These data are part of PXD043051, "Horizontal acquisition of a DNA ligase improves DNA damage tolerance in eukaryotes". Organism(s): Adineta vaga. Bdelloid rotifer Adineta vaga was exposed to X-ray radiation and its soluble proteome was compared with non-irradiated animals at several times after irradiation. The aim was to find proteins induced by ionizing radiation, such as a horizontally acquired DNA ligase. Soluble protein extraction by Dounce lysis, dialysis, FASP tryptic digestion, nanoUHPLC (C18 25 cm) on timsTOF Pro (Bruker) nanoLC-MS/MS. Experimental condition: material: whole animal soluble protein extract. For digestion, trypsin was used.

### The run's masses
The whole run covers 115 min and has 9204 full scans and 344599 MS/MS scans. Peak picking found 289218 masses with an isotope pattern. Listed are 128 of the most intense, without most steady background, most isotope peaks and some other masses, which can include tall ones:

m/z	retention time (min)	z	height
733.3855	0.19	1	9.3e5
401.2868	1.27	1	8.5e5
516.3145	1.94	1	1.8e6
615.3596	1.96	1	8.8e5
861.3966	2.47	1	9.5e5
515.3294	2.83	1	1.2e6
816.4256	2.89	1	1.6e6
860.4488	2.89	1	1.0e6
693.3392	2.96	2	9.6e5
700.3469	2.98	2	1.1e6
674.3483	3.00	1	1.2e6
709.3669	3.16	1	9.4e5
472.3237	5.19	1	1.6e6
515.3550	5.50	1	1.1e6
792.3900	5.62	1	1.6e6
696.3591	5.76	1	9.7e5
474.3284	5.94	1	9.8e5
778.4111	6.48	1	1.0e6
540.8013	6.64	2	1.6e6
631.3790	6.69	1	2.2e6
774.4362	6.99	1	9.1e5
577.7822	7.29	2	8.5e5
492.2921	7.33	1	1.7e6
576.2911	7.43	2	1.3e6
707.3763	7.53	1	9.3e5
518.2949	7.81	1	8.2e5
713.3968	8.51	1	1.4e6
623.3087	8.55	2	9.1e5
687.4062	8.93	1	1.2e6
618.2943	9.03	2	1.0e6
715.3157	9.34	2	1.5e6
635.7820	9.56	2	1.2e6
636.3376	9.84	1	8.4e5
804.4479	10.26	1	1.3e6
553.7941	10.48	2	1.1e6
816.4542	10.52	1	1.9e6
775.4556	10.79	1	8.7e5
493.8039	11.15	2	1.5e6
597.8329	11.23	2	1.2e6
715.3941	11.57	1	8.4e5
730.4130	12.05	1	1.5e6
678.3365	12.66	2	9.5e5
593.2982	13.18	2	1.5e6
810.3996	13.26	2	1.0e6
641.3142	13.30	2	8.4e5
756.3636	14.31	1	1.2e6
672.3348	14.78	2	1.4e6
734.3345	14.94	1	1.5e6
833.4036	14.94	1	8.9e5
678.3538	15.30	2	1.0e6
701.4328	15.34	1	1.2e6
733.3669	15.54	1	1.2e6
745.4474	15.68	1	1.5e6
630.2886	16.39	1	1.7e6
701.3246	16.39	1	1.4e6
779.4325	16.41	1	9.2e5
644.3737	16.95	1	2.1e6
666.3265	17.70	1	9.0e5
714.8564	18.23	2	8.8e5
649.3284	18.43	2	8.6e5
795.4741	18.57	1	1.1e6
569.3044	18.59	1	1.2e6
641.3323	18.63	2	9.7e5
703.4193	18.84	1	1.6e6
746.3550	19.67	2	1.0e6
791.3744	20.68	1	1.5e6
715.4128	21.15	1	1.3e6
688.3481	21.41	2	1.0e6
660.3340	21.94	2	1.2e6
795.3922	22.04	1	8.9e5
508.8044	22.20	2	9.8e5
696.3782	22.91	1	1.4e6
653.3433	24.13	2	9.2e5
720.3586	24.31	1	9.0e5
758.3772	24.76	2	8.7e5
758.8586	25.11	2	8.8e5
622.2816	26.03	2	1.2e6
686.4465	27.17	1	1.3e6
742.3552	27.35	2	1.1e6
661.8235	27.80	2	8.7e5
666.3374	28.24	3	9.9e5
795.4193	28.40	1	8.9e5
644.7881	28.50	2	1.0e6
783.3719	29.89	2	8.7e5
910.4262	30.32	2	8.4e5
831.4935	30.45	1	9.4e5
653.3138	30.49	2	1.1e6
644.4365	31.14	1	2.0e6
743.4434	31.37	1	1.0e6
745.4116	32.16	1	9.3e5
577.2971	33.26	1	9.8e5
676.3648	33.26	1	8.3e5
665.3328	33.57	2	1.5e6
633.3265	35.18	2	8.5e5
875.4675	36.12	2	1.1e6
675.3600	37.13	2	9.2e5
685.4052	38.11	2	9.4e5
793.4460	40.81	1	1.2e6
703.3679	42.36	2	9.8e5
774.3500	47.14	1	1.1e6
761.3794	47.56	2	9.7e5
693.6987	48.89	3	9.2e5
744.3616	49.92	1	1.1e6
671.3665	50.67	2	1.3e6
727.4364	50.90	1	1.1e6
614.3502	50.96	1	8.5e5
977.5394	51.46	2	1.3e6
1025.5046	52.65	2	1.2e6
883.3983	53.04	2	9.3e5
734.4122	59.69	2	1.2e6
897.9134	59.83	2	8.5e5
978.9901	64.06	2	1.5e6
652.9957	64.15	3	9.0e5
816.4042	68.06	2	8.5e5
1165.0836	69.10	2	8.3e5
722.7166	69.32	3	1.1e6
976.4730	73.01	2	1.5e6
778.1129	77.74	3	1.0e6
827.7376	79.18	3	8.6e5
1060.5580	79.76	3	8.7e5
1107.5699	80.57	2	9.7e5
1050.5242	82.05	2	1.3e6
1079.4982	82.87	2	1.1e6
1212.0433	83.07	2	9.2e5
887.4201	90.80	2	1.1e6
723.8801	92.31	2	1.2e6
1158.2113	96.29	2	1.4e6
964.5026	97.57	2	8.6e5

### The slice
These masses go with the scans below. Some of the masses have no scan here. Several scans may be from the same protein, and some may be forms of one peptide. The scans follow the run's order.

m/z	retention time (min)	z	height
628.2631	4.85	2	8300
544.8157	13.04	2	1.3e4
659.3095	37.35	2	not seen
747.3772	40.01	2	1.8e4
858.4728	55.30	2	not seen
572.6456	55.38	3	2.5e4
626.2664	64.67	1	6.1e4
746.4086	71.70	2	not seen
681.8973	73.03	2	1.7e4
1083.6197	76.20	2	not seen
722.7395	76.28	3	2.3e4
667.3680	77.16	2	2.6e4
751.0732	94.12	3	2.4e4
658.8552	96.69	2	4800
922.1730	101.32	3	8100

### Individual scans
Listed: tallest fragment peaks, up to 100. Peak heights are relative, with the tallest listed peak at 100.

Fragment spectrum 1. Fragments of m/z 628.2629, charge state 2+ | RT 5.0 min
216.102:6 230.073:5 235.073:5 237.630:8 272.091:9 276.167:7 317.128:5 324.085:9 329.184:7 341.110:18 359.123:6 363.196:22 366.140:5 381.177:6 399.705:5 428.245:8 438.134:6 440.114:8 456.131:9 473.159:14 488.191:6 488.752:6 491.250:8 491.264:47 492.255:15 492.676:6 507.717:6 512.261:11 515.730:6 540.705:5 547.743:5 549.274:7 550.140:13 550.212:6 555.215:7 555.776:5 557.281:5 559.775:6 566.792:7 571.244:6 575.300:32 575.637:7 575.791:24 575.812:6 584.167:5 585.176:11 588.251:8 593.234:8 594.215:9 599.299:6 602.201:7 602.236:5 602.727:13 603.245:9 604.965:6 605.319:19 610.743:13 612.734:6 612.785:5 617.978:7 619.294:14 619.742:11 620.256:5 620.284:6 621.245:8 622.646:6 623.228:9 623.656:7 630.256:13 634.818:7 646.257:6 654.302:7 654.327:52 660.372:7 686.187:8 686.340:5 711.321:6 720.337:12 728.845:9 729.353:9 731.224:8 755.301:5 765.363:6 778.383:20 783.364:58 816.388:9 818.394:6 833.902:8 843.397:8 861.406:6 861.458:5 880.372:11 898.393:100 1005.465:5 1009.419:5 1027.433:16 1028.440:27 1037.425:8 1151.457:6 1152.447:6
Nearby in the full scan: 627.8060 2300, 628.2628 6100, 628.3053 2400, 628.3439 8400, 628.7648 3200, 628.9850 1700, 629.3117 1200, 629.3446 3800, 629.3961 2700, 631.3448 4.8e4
Matched peaks:
  276.17 y2+ +TR
  363.20 y3+ +S
  491.26 y4+ +Q
  654.33 y5+ +Y
  783.36 y6+ +E
  898.39 y7+ +D
  1027.43 y8+ +E
  571.24 y9++ +N
  473.16 b4+
  602.20 b5+ +E
  765.36 y6-H2O+
  880.37 y7-H2O+
  1009.42 y8-H2O+
  341.11 b3-NH3+
  456.13 b4-NH3+
  585.18 b5-NH3+
  619.74 precursor-NH3++
Potential peptides:
  NNEDEYQSTR | very high
Source protein: Signal recognition particle subunit SRP72 (EDS130_LOCUS15014, A0A814H1L2, Adineta ricciae)

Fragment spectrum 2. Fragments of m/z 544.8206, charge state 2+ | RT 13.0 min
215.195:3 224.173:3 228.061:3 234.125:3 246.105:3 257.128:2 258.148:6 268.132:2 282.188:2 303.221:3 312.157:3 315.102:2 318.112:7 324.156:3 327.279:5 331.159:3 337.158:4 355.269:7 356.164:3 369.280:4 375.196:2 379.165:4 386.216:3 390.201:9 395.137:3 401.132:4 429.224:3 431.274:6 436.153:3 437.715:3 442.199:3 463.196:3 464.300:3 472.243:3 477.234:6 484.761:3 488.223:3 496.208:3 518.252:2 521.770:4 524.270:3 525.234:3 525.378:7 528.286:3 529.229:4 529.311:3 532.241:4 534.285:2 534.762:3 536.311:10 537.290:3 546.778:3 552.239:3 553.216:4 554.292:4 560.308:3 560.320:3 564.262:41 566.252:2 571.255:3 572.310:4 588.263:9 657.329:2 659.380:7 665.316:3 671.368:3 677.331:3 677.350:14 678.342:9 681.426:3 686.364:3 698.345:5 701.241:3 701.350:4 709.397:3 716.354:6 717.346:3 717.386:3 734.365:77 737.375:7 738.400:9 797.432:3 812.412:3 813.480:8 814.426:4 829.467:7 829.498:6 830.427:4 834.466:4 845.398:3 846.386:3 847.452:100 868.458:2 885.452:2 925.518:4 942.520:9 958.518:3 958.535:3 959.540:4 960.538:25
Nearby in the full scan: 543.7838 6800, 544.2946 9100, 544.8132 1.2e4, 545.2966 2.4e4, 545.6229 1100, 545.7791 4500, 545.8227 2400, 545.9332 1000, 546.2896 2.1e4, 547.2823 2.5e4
Matched peaks:
  390.20 y3+ +NEK
  477.23 y4+ +S
  564.26 y5+ +S
  677.35 y6+ +I
  734.37 y7+ +G
  847.45 y8+ +L
  960.54 y9+ +I
  355.27 b3+ +KIL
  525.38 b5+ +GI
  813.48 b8+ +SSN
  942.52 b9+ +E
  258.15 y2-H2O+
  716.35 y7-H2O+
  717.35 y7-NH3+
  830.43 y8-NH3+
  224.17 b2-H2O+
  681.43 b7-H2O+
  327.28 a3+
  536.31 precursor-NH3++
Potential peptides:
  KILGISSNEK | very high
Source protein: a variant or close relative of Signal recognition particle subunit SRP72 (EDS130_LOCUS15014, A0A814H1L2, Adineta ricciae)

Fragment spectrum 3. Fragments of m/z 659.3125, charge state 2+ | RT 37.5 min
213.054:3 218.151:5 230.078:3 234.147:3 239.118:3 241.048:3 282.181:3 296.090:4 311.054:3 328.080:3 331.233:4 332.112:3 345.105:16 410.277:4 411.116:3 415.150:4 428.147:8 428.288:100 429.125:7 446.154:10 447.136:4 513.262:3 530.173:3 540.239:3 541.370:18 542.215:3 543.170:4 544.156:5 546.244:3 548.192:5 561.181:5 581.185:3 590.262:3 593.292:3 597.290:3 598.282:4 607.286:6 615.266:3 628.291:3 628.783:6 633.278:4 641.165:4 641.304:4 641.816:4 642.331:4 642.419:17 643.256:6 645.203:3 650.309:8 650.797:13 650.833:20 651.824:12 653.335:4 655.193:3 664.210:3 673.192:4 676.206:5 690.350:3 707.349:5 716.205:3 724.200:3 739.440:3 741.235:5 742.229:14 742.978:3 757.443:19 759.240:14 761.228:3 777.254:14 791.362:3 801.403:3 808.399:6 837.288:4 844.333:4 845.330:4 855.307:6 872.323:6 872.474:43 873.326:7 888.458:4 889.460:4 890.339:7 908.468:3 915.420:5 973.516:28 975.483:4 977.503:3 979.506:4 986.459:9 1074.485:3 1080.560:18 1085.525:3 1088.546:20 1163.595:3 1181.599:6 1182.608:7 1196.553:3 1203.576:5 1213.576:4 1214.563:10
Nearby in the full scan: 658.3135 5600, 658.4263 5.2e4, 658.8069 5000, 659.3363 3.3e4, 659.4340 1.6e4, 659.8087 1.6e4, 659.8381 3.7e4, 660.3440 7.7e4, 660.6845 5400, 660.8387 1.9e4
Matched peaks:
  218.15 y2+ +AK
  331.23 y3+ +L
  428.29 y4+ +P
  541.37 y5+ +I
  642.42 y6+ +T
  757.44 y7+ +D
  872.47 y8+ +D
  973.52 y9+ +T
  1088.55 y10+ +D
  1203.58 y11+ +D
  230.08 b2+ +ND
  345.11 b3+ +D
  446.15 b4+ +T
  561.18 b5+ +D
  676.21 b6+ +D
  777.25 b7+ +T
  890.34 b8+ +I
  410.28 y4-H2O+
  739.44 y7-H2O+
  593.29 y11-H2O++
  213.05 b2-NH3+
  328.08 b3-NH3+
  428.15 b4-H2O+
  429.13 b4-NH3+
  543.17 b5-H2O+
  544.16 b5-NH3+
  759.24 b7-H2O+
  872.32 b8-H2O+
  650.31 precursor-H2O++
  650.80 precursor-NH3++
  282.18 int PLA
  332.11 int DDT
  447.14 int DDTD
Potential peptides:
  NDDTDDTIPLAK | very high
Source protein: a variant or close relative of Signal recognition particle subunit SRP72 (EDS130_LOCUS15014, A0A814H1L2, Adineta ricciae)
Apparently also in the isolation window: HTTAEIFDAVSK (2+, m/z 659.84): y2+ 234.15, b5+ 540.24, y8+ 908.47, b8+ 915.42, y9+ 979.51, b9+ 986.46, y10+ 1080.56, b10+ 1085.53, y11+ 1181.60

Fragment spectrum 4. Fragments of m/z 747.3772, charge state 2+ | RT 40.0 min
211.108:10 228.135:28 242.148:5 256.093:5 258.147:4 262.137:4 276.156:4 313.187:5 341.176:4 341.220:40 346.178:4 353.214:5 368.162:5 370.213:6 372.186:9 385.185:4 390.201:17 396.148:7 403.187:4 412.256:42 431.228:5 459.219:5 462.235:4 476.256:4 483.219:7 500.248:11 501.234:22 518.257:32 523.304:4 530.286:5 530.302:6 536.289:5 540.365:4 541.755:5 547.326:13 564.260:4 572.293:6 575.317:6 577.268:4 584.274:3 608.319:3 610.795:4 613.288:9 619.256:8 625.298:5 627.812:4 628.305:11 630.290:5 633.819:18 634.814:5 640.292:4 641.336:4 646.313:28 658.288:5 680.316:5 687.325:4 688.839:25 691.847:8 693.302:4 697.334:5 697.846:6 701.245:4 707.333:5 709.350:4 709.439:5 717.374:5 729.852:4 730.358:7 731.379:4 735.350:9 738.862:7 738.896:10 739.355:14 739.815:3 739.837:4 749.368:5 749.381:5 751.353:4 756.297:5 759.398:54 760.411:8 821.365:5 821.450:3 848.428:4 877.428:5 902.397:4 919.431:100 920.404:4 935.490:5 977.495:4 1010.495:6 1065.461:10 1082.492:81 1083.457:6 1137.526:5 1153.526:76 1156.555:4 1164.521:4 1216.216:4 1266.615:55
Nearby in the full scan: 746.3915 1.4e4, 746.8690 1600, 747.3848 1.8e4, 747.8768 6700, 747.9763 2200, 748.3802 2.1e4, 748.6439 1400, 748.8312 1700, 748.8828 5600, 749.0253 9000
Matched peaks:
  262.14 y2+ +DK
  390.20 y3+ +Q
  518.26 y4+ +Q
  646.31 y5+ +Q
  759.40 y6+ +L
  919.43 y7+ +C(cam)
  1082.49 y8+ +Y
  541.76 y8++
  1153.53 y9+ +A
  577.27 y9++
  1266.62 y10+ +L
  633.82 y10++
  697.85 y11++ +Q
  228.14 b2+ +VQ
  341.22 b3+ +L
  412.26 b4+ +A
  575.32 b5+ +Y
  735.35 b6+ +C(cam)
  848.43 b7+ +L
  372.19 y3-H2O+
  500.25 y4-H2O+
  501.23 y4-NH3+
  628.31 y5-H2O+
  902.40 y7-NH3+
  1065.46 y8-NH3+
  625.30 y10-NH3++
  688.84 y11-H2O++
  211.11 b2-NH3+
  547.33 a5+
  738.86 precursor-NH3++
  242.15 int QL
  313.19 int QLA
  385.19 int QQQ
Potential peptides:
  VQLAYC(cam)LQQQDK | very high
Source protein: Signal recognition particle subunit SRP72 (EDS130_LOCUS15014, A0A814H1L2, Adineta ricciae)

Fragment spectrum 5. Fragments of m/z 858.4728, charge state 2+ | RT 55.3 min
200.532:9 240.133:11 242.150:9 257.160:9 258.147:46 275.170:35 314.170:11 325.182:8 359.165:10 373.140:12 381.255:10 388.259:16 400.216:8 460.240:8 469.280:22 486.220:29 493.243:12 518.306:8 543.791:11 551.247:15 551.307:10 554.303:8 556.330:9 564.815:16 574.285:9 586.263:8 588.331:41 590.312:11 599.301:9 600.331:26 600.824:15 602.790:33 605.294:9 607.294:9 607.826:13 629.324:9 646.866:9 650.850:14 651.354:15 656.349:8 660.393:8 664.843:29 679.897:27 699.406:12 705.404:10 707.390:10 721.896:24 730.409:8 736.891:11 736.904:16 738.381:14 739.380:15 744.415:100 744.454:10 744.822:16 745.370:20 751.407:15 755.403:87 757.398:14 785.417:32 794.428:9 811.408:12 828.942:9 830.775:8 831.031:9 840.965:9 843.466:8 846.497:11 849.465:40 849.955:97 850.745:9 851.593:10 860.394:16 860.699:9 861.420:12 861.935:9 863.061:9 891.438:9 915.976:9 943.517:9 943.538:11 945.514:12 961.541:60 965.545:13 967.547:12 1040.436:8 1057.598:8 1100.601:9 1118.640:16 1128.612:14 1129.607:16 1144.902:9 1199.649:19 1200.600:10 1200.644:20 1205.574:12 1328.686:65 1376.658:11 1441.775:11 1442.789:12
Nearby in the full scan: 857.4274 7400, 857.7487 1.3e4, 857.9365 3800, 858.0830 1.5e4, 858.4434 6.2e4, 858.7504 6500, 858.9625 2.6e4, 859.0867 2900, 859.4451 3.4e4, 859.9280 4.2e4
Matched peaks:
  275.17 y2+ +QK
  388.26 y3+ +L
  588.33 y5+ +AE
  751.41 y6+ +Y
  961.54 y8+ +PL
  679.90 y11++ +QLR
  744.42 y12++ +E
  486.22 b4+
  599.30 b5+ +L
  755.40 b6+ +R
  965.55 b8+ +PL
  1128.61 b9+ +Y
  564.82 b9++
  1199.65 b10+ +A
  600.33 b10++
  1328.69 b11+ +E
  664.84 b11++
  1441.78 b12+ +L
  785.42 b13++ +Q
  257.16 y2-H2O+
  258.15 y2-NH3+
  943.52 y8-H2O+
  1100.60 y9-NH3+
  738.38 b6-NH3+
  849.47 precursor-H2O++
  849.96 precursor-NH3++
  242.15 int QL
  314.17 int AEL
  373.14 int DEQ
  574.29 int PLYAE
  1129.61 b9+ isotope
  1200.64 b10+ isotope
  1442.79 b12+ isotope
Potential peptides:
  IDEQLRPLYAELQK | moderate
  IDEQIRPLYAELQK | very low
The sequence fits with Ile and with Leu.
Source protein: Signal recognition particle subunit SRP72 (EDS130_LOCUS15014, A0A814H1L2, Adineta ricciae)

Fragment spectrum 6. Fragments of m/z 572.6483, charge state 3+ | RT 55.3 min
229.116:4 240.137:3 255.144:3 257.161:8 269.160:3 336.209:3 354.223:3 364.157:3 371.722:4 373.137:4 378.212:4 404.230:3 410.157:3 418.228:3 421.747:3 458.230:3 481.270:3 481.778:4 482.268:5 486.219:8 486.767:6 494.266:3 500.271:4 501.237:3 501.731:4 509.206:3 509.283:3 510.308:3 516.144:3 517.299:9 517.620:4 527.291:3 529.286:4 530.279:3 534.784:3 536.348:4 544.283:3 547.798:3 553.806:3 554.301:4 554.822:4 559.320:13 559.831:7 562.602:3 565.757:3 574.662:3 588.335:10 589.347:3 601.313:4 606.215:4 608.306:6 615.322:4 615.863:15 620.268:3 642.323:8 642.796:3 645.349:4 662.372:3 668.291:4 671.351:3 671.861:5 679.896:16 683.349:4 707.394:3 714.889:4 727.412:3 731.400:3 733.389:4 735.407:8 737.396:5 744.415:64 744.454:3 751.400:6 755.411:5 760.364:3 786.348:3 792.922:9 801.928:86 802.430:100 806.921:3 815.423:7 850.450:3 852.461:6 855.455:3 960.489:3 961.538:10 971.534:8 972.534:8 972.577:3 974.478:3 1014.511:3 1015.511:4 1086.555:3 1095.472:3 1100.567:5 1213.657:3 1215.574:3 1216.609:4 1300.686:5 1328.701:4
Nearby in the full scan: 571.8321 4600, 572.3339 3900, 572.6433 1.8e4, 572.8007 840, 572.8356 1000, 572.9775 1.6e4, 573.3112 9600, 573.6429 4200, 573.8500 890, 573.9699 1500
Matched peaks:
  517.30 y4+
  588.34 y5+ +A
  751.40 y6+ +Y
  961.54 y8+ +PL
  481.27 y8++
  559.32 y9++ +R
  615.86 y10++ +L
  679.90 y11++ +Q
  744.42 y12++ +E
  801.93 y13++ +D
  229.12 b2+ +ID
  486.22 b4+ +EQ
  755.41 b6+ +LR
  378.21 b6++
  852.46 b7+ +P
  1328.70 b11+
  257.16 y2-H2O+
  500.27 y4-NH3+
  733.39 y6-H2O+
  735.41 y12-H2O++
  792.92 y13-H2O++
  737.40 b6-H2O+
  727.41 a6+
  1300.69 a11+
  373.14 int DEQ
  527.29 int EQLR
  802.43 y13++ isotope
Potential peptides:
  IDEQLRPLYAELQK | moderate
  IDEQIRPLYAELQK | very low
The sequence fits with Ile and with Leu.
Source protein: Signal recognition particle subunit SRP72 (EDS130_LOCUS15014, A0A814H1L2, Adineta ricciae)

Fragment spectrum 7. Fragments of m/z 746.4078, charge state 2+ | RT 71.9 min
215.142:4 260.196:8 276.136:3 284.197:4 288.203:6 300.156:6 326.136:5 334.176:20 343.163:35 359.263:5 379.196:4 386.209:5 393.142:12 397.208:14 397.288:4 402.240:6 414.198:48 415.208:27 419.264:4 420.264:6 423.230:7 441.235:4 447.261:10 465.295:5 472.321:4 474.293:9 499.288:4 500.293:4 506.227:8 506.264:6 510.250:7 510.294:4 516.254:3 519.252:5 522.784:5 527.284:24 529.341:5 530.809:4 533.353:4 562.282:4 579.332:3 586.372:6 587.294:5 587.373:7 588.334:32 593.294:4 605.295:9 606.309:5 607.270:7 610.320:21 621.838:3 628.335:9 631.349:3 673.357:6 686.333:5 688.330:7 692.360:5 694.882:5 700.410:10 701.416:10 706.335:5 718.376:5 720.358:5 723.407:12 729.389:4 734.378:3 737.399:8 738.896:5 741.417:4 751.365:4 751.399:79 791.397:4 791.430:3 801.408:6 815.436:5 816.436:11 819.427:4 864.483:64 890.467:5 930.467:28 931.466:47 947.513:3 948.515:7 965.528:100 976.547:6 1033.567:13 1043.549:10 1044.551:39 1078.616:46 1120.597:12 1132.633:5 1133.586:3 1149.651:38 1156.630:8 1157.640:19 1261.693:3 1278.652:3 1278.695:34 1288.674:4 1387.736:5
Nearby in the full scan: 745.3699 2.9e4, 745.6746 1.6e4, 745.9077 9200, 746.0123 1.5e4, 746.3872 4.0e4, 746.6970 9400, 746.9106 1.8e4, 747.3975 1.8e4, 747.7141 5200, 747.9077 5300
Matched peaks:
  260.20 y2+ +LK
  359.26 y3+ +V
  474.29 y4+ +D
  588.33 y5+ +N
  751.40 y6+ +Y
  864.48 y7+ +L
  965.53 y8+ +T
  1078.62 y9+ +L
  1149.65 y10+ +A
  1278.70 y11+ +E
  343.16 b3+ +NVE
  414.20 b4+ +A
  527.28 b5+ +L
  628.34 b6+ +T
  741.42 b7+ +L
  734.38 y6-NH3+
  947.51 y8-H2O+
  948.52 y8-NH3+
  530.81 y9-H2O++
  1132.63 y10-NH3+
  326.14 b3-NH3+
  510.25 b5-NH3+
  610.32 b6-H2O+
  723.41 b7-H2O+
  499.29 a5+
  737.40 precursor-H2O++
  300.16 int VEA
  393.14 int YND
  506.23 int LYND
Potential peptides:
  NVEALTLYNDVLK | very high
Source protein: Signal recognition particle subunit SRP72 (EDS130_LOCUS15014, A0A814H1L2, Adineta ricciae)

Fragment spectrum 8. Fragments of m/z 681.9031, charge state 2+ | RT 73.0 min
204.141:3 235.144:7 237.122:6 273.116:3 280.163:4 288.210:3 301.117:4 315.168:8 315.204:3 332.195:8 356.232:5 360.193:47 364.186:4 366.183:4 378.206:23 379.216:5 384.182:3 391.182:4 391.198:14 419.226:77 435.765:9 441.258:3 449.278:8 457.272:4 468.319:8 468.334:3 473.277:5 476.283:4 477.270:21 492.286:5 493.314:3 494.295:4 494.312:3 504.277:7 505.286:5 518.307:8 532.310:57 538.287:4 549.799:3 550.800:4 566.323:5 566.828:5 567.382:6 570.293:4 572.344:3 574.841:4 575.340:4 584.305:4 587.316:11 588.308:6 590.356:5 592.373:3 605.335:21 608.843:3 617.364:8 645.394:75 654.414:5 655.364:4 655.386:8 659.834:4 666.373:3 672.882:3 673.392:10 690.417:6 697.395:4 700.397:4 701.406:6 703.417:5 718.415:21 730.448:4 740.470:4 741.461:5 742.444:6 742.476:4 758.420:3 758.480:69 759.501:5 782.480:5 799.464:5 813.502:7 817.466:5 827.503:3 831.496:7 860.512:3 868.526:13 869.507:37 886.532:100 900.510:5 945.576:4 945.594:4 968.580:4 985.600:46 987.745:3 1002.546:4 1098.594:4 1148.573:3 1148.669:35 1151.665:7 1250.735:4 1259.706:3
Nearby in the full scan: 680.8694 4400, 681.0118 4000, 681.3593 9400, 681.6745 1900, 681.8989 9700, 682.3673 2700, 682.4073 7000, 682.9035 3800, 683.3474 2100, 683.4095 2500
Matched peaks:
  332.20 y3+ +QGK
  419.23 y4+ +S
  532.31 y5+ +L
  645.39 y6+ +L
  758.48 y7+ +L
  886.53 y8+ +Q
  985.60 y9+ +V
  493.31 y9++
  1148.67 y10+ +Y
  574.84 y10++
  378.21 b3+ +LTY
  477.27 b4+ +V
  605.34 b5+ +Q
  718.42 b6+ +L
  831.50 b7+ +L
  315.17 y3-NH3+
  740.47 y7-H2O+
  741.46 y7-NH3+
  868.53 y8-H2O+
  869.51 y8-NH3+
  968.58 y9-NH3+
  566.32 y10-NH3++
  360.19 b3-H2O+
  587.32 b5-H2O+
  588.31 b5-NH3+
  700.40 b6-H2O+
  813.50 b7-H2O+
  449.28 a4+
  690.42 a6+
  673.39 precursor-NH3++
  364.19 int TYV
  391.20 int YVQ
  468.32 int QLLL
  566.83 y10-NH3++ isotope
  575.34 y10++ isotope
Potential peptides:
  LTYVQLLLSQGK | very high
Source protein: a variant or close relative of Signal recognition particle subunit SRP72 (EDS130_LOCUS15014, A0A814H1L2, Adineta ricciae)

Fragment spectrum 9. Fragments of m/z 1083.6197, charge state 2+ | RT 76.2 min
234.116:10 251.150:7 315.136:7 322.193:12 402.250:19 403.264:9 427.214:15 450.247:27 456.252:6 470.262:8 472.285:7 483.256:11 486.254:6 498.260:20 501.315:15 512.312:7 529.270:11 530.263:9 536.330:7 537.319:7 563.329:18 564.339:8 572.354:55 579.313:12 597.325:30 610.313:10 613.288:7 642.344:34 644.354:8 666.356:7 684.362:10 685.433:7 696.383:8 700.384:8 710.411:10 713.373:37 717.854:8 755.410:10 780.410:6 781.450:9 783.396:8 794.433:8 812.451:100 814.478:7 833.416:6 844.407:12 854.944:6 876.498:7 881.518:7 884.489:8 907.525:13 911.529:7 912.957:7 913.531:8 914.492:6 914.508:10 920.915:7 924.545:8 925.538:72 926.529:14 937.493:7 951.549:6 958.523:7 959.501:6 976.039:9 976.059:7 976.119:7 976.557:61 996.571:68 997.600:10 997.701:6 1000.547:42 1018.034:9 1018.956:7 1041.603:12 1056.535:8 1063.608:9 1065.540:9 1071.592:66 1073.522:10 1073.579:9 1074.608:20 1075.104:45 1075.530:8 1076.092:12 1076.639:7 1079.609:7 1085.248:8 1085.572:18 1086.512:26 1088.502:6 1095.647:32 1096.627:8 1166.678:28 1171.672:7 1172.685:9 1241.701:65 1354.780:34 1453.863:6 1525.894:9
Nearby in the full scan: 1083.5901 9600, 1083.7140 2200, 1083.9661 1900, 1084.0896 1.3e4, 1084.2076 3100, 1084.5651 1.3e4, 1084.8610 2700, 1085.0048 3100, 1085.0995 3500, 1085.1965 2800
Matched peaks:
  402.25 y3+ +LNR
  501.32 y4+ +V
  572.35 y5+ +A
  685.43 y6+ +L
  913.53 y8+ +NN
  1000.55 y9+ +S
  1071.59 y10+ +A
  1241.70 y12+ +AV
  1354.78 y13+ +I
  1453.86 y14+ +V
  976.06 y19++
  529.27 b5+
  642.34 b6+ +L
  713.37 b7+ +A
  812.45 b8+ +V
  925.54 b9+ +I
  996.57 b10+ +A
  1095.65 b11+ +V
  1166.68 b12+ +A
  794.43 b8-H2O+
  907.53 b9-H2O+
  1074.61 precursor-H2O++
  1075.10 precursor-NH3++
  498.26 int PTDLA
  597.33 int PTDLAV
Potential peptides:
  SKPTDLAVIAVASNNLAVLNR | very high
Source protein: Signal recognition particle subunit SRP72 (EDS130_LOCUS15014, A0A814H1L2, Adineta ricciae)

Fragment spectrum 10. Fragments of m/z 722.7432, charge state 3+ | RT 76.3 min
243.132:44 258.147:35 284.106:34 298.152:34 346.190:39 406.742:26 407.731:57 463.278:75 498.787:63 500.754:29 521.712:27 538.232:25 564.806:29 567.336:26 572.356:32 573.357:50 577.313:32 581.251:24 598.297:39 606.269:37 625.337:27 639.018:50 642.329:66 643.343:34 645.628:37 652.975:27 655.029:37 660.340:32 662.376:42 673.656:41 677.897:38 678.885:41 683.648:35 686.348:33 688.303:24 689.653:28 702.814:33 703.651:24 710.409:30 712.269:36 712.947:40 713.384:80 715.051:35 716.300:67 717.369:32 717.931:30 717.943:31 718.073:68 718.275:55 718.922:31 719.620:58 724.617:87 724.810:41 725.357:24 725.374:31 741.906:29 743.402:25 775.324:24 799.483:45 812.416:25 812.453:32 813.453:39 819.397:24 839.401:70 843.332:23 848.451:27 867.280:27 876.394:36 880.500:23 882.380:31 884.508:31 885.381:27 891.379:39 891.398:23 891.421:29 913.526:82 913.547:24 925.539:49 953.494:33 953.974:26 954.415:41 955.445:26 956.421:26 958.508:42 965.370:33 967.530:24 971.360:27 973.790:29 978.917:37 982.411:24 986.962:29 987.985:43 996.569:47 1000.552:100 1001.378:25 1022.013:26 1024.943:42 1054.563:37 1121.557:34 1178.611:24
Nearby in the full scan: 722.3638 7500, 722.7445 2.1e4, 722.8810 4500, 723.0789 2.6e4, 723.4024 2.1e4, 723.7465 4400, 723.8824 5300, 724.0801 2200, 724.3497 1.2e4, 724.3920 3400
The same neutral mass as scan 9, at another charge and at about the same time. Shared peaks include that scan's b7+, b8+, b9+, b10+, y5+, y8+ and y9+.
Matched peaks:
  572.36 y5+
  799.48 y7+ +NL
  913.53 y8+ +N
  1000.55 y9+ +S
  677.90 y13++
  713.38 b7+
  812.45 b8+ +V
  925.54 b9+ +I
  463.28 b9++
  996.57 b10+ +A
  498.79 b10++
  1054.56 y10-NH3+
  577.31 y11-NH3++
  718.92 y14-NH3++
  967.53 y19-NH3++
  258.15 int VAS
Potential peptides:
  SKPTDLAVIAVASNNLAVLNR | high
Source protein: Signal recognition particle subunit SRP72 (EDS130_LOCUS15014, A0A814H1L2, Adineta ricciae)

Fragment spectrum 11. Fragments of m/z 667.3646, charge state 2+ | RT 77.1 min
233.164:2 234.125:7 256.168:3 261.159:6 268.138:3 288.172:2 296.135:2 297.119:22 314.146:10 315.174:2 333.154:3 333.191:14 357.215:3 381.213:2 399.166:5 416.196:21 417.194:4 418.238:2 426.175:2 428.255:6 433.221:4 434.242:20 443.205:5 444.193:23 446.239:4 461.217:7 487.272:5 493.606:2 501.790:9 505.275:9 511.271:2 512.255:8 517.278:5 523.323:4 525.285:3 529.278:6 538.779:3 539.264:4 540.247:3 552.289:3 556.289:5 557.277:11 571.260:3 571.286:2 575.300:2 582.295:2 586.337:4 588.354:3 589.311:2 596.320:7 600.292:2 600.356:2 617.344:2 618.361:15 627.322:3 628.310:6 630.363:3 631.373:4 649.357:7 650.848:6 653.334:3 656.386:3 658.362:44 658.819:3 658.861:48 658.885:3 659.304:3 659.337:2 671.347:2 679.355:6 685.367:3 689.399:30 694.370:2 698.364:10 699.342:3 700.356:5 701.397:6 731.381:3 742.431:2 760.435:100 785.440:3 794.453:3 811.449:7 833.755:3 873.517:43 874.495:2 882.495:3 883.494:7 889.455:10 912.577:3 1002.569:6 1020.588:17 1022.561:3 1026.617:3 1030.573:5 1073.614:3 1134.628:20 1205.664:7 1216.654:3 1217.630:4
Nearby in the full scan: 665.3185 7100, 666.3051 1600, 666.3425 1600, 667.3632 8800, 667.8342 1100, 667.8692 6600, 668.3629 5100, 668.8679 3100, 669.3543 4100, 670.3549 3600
Matched peaks:
  333.19 y2+ +WK
  434.24 y3+ +T
  505.28 y4+ +A
  618.36 y5+ +L
  689.40 y6+ +A
  760.44 y7+ +A
  873.52 y8+ +I
  1020.59 y9+ +F
  1134.63 y10+ +N
  1205.66 y11+ +A
  314.15 b3+ +QAN
  461.22 b4+ +F
  600.36 y5-H2O+
  742.43 y7-H2O+
  428.26 y8-H2O++
  1002.57 y9-H2O+
  501.79 y9-H2O++
  296.14 b3-H2O+
  297.12 b3-NH3+
  443.21 b4-H2O+
  556.29 b5-H2O+
  557.28 b5-NH3+
  627.32 b6-H2O+
  628.31 b6-NH3+
  698.36 b7-H2O+
  699.34 b7-NH3+
  811.45 b8-H2O+
  433.22 a4+
  658.36 precursor-H2O++
  233.16 int FI-CO
  256.17 int IAA
  261.16 int FI
  333.15 int ANF
  357.22 int ALAT
  446.24 int ANFI
  658.86 precursor-H2O++ isotope
Potential peptides:
  QANFIAALATWK | very high
Source protein: Signal recognition particle subunit SRP72 (EDS130_LOCUS15014, A0A814H1L2, Adineta ricciae)

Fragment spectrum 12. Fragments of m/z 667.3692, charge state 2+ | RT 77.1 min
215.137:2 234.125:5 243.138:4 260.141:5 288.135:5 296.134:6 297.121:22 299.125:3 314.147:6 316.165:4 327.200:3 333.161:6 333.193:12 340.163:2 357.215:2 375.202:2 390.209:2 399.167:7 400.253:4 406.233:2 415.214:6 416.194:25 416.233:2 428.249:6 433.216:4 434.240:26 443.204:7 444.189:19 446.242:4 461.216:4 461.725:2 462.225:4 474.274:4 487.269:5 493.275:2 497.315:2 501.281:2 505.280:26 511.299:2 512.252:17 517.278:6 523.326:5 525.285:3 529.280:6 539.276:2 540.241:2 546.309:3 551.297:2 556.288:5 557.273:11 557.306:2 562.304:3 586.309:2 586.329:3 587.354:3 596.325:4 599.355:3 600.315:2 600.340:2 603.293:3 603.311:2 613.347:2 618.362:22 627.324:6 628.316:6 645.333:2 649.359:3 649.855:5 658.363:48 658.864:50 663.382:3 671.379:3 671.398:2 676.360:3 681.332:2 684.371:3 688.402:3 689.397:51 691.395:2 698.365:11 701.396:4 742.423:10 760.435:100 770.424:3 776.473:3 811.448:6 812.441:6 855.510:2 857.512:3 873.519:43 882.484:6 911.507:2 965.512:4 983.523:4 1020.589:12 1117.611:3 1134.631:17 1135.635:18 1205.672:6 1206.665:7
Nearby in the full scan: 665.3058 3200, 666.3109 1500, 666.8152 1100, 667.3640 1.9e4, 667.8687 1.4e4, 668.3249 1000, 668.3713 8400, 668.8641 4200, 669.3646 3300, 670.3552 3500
The same precursor as scan 11 and at about the same time. Shared peaks include scan 11's y4+, y5+, y6+, y7+, y8+, y9+, y10+ and y11+.
Matched peaks:
  333.19 y2+ +WK
  434.24 y3+ +T
  505.28 y4+ +A
  618.36 y5+ +L
  689.40 y6+ +A
  760.44 y7+ +A
  873.52 y8+ +I
  1020.59 y9+ +F
  1134.63 y10+ +N
  1205.67 y11+ +A
  314.15 b3+ +QAN
  461.22 b4+ +F
  645.33 b6+ +IA
  316.17 y2-NH3+
  416.23 y3-H2O+
  487.27 y4-H2O+
  742.42 y7-H2O+
  855.51 y8-H2O+
  1117.61 y10-NH3+
  296.13 b3-H2O+
  297.12 b3-NH3+
  443.20 b4-H2O+
  444.19 b4-NH3+
  556.29 b5-H2O+
  557.27 b5-NH3+
  627.32 b6-H2O+
  628.32 b6-NH3+
  698.37 b7-H2O+
  811.45 b8-H2O+
  882.48 b9-H2O+
  983.52 b10-H2O+
  433.22 a4+
  658.36 precursor-H2O++
  260.14 int TW-CO
  288.14 int TW
  327.20 int AALA
  357.22 int ALAT
  375.20 int NFI
  446.24 int ANFI
  658.86 precursor-H2O++ isotope
  1135.64 y10+ isotope
Potential peptides:
  QANFIAALATWK | very high
Source protein: Signal recognition particle subunit SRP72 (EDS130_LOCUS15014, A0A814H1L2, Adineta ricciae)

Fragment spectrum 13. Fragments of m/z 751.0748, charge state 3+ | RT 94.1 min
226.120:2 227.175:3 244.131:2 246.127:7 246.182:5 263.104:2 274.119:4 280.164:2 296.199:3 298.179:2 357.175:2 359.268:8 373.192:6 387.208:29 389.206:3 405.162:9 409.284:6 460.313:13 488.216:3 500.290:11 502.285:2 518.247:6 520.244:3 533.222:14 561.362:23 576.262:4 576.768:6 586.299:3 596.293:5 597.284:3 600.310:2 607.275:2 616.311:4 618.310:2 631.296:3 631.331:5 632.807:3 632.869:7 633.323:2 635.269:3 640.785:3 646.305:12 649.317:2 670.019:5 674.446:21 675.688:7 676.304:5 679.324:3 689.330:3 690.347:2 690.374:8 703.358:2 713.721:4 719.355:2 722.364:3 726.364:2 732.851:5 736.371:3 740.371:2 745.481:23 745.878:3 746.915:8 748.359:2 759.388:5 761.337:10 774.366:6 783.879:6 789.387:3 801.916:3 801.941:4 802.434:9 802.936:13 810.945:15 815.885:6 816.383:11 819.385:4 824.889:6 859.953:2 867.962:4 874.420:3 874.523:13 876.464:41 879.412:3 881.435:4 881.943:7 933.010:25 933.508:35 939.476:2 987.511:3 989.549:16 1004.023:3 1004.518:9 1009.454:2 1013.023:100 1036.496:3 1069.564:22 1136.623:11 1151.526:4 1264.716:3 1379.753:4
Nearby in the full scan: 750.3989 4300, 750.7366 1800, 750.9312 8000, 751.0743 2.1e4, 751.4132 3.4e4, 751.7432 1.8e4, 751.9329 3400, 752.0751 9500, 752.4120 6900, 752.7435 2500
Matched peaks:
  246.18 y2+ +VK
  359.27 y3+ +I
  460.31 y4+ +T
  561.36 y5+ +T
  674.45 y6+ +L
  745.48 y7+ +A
  874.52 y8+ +E
  989.55 y9+ +D
  1136.62 y10+ +F
  1264.72 y11+ +K
  1379.75 y12+ +D
  690.37 y12++
  746.92 y13++ +L
  810.95 y14++ +Q
  876.46 y15++ +M
  933.01 y16++ +L
  1013.02 y17++ +C(cam)
  675.69 y17+++
  1069.56 y18++ +I
  227.18 b2+ +II
  387.21 b3+ +C(cam)
  500.29 b4+ +L
  631.33 b5+ +M
  759.39 b6+ +Q
  987.51 b8+ +LD
  789.39 b13++
  801.94 y14-H2O++
  802.43 y14-NH3++
  867.96 y15-NH3++
  1004.02 y17-H2O++
  1004.52 y17-NH3++
  244.13 int DK
  263.10 int FD
  357.18 int QLD
  373.19 int LMQ
  405.16 int C(cam)LM
  488.22 int MQLD
  518.25 int IC(cam)LM
  520.24 int KFDE
  533.22 int C(cam)LMQ
  802.94 y14-NH3++ isotope
  933.51 y16++ isotope
Potential peptides:
  IIC(cam)LMQLDKFDEALTTIVK | high
  IIC(cam)LMQLDKFDEALTTVIK | very low
More than one peptide fits the precursor and some of the fragments.
Source protein: Signal recognition particle subunit SRP72 (EDS130_LOCUS15014, A0A814H1L2, Adineta ricciae)

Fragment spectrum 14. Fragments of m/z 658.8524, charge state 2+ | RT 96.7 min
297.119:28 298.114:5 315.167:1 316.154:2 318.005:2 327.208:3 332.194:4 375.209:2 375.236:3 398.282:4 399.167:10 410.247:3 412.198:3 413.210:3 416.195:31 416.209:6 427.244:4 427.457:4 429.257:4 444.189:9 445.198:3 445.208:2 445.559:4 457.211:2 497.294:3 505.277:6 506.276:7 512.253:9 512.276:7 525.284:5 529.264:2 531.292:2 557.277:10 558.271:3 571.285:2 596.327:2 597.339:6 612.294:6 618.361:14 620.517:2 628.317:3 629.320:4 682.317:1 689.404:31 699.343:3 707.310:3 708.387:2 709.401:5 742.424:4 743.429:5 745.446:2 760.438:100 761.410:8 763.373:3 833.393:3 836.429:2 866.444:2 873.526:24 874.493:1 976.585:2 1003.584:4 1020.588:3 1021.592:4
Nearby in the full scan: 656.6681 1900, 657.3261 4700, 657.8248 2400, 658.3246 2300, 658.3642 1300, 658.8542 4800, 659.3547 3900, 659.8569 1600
Against scan 11, this peptide measures about 17.02 Da lighter. The peaks in common include scan 11's y4+, y5+, y6+, y7+, y8+ and y9+. Moved by the same mass: scan 11's b3+ to 297.12, b4+ to 444.19.
Matched peaks:
  505.28 y4+
  618.36 y5+ +L
  689.40 y6+ +A
  760.44 y7+ +A
  873.53 y8+ +I
  1020.59 y9+ +F
  297.12 b3+ +(pyro)-QAN
  444.19 b4+ +F
  557.28 b5+ +I
  628.32 b6+ +A
  699.34 b7+ +A
  742.42 y7-H2O+
  682.32 b7-NH3+
  866.44 b9-NH3+
  416.20 a4+
  1021.59 y9+ isotope
Potential peptides:
  (pyro)-QANFIAALATWK | very high
Source protein: Signal recognition particle subunit SRP72 (EDS130_LOCUS15014, A0A814H1L2, Adineta ricciae)

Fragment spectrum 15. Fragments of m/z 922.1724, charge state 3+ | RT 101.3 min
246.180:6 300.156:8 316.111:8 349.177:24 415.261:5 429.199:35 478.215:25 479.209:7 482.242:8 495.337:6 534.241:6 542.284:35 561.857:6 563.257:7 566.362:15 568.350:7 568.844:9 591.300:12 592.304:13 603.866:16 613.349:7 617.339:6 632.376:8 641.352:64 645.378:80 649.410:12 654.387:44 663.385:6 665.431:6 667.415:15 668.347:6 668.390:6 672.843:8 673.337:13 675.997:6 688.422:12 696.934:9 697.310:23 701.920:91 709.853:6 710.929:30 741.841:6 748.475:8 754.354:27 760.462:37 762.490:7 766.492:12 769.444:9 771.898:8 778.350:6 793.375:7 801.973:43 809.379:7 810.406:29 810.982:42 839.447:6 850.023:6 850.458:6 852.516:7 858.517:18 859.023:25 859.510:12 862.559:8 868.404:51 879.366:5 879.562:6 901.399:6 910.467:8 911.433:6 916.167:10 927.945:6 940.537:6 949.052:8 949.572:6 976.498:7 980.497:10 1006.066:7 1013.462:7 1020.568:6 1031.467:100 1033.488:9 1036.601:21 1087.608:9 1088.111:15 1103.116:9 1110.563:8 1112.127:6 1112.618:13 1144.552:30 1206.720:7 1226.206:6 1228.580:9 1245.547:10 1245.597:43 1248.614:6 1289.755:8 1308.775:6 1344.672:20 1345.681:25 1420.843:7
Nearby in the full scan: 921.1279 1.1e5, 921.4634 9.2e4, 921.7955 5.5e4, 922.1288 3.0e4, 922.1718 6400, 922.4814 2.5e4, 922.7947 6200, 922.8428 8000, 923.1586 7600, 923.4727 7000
Matched peaks:
  349.18 y3+ +DSK
  478.22 y4+ +E
  591.30 y5+ +L
  754.35 y6+ +Y
  868.40 y7+ +N
  1031.47 y8+ +Y
  1144.55 y9+ +L
  1245.60 y10+ +T
  1344.67 y11+ +V
  672.84 y11++
  1112.13 y20++
  316.11 b3+ +DAE
  429.20 b4+ +L
  542.28 b5+ +L
  641.35 b6+ +V
  769.44 b7+ +K
  1036.60 b10+ +PGI
  568.35 b11++ +V
  1206.72 b12+ +A
  603.87 b12++
  654.39 b13++ +T
  1420.84 b14+ +L
  710.93 b14++
  760.46 b15++ +V
  810.98 b16++ +T
  949.05 b18++ +LY
  1006.07 b19++ +N
  1087.61 b20++ +Y
  1013.46 y8-H2O+
  1228.58 y10-NH3+
  1103.12 y20-H2O++
  1289.76 b13-H2O+
  645.38 b13-H2O++
  701.92 b14-H2O++
  801.97 b16-H2O++
  858.52 b17-H2O++
  859.02 b17-NH3++
  940.54 b18-NH3++
  916.17 precursor-H2O+++
  1088.11 b20++ isotope
  1345.68 y11+ isotope
Potential peptides:
  DAELLVKPGIVATLVTLYNYLEDSK | very high
Source protein: Signal recognition particle subunit SRP72 (EDS130_LOCUS15014, A0A814H1L2, Adineta ricciae)

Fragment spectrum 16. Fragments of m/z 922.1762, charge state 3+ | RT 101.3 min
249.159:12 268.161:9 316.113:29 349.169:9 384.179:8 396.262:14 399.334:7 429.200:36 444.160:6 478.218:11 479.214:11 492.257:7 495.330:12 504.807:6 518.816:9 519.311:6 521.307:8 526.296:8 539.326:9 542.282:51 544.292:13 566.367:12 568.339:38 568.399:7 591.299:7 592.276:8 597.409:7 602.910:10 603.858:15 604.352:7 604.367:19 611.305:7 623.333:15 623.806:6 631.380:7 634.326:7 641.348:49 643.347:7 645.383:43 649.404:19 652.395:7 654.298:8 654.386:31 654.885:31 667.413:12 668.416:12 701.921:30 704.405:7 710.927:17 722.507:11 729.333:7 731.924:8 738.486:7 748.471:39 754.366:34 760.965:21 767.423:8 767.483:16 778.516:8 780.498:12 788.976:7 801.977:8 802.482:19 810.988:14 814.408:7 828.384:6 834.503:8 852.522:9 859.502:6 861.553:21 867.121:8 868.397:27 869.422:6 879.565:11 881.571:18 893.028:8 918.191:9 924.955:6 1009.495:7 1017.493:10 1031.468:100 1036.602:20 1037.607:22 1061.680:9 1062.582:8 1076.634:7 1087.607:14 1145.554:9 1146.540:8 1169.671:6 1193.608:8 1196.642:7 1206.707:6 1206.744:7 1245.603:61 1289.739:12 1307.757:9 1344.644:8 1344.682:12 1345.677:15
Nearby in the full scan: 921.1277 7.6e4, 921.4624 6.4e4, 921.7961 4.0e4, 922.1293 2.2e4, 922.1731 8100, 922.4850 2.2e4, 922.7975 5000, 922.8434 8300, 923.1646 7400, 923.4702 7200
Same precursor as scan 15 and at about the same time. Shared peaks include scan 15's y3+, y4+, y5+, y6+, y7+, y8+, y10+ and y11+.
Matched peaks:
  349.17 y3+ +DSK
  478.22 y4+ +E
  591.30 y5+ +L
  754.37 y6+ +Y
  868.40 y7+ +N
  1031.47 y8+ +Y
  1245.60 y10+ +TL
  1344.68 y11+ +V
  1062.58 y19++
  1289.74 y23++
  316.11 b3+ +DAE
  429.20 b4+ +L
  542.28 b5+ +L
  641.35 b6+ +V
  1036.60 b10+
  518.82 b10++
  568.34 b11++ +V
  1206.71 b12+ +A
  603.86 b12++
  1307.76 b13+ +T
  654.39 b13++
  710.93 b14++ +L
  810.99 b16++ +VT
  1087.61 b20++
  623.33 b6-H2O+
  645.38 b13-H2O++
  701.92 b14-H2O++
  801.98 b16-H2O++
  802.48 b16-NH3++
  396.26 int KPGI
  654.89 b13++ isotope
  1037.61 b10+ isotope
  1345.68 y11+ isotope
Potential peptides:
  DAELLVKPGIVATLVTLYNYLEDSK | very high
Source protein: Signal recognition particle subunit SRP72 (EDS130_LOCUS15014, A0A814H1L2, Adineta ricciae)

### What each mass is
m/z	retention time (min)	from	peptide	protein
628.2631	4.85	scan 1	NNEDEYQSTR	Signal recognition particle subunit SRP72 (A0A814H1L2)
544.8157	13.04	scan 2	KILGISSNEK	a variant or close relative of Signal recognition particle subunit SRP72 (A0A814H1L2)
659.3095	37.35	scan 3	NDDTDDTIPLAK	a variant or close relative of Signal recognition particle subunit SRP72 (A0A814H1L2)
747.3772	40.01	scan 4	VQLAYC(cam)LQQQDK	Signal recognition particle subunit SRP72 (A0A814H1L2)
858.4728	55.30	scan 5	IDEQLRPLYAELQK (I or L uncertain)	Signal recognition particle subunit SRP72 (A0A814H1L2)
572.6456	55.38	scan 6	IDEQLRPLYAELQK (I or L uncertain)	Signal recognition particle subunit SRP72 (A0A814H1L2)
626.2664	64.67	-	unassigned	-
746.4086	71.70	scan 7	NVEALTLYNDVLK	Signal recognition particle subunit SRP72 (A0A814H1L2)
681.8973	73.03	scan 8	LTYVQLLLSQGK	a variant or close relative of Signal recognition particle subunit SRP72 (A0A814H1L2)
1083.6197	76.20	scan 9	SKPTDLAVIAVASNNLAVLNR	Signal recognition particle subunit SRP72 (A0A814H1L2)
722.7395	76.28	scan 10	SKPTDLAVIAVASNNLAVLNR	Signal recognition particle subunit SRP72 (A0A814H1L2)
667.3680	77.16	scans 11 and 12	QANFIAALATWK	Signal recognition particle subunit SRP72 (A0A814H1L2)
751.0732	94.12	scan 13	IIC(cam)LMQLDKFDEALTTIVK	Signal recognition particle subunit SRP72 (A0A814H1L2)
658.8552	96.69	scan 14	(pyro)-QANFIAALATWK	Signal recognition particle subunit SRP72 (A0A814H1L2)
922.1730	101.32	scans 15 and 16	DAELLVKPGIVATLVTLYNYLEDSK	Signal recognition particle subunit SRP72 (A0A814H1L2)

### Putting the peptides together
- Scans 1, 2, 3, 4, 5, 6, 7, 8, 9, 10, 11, 12, 13, 14, 15 and 16: 11 peptides of Signal recognition particle subunit SRP72 (EDS130_LOCUS15014, A0A814H1L2, Adineta ricciae) or of its close relatives.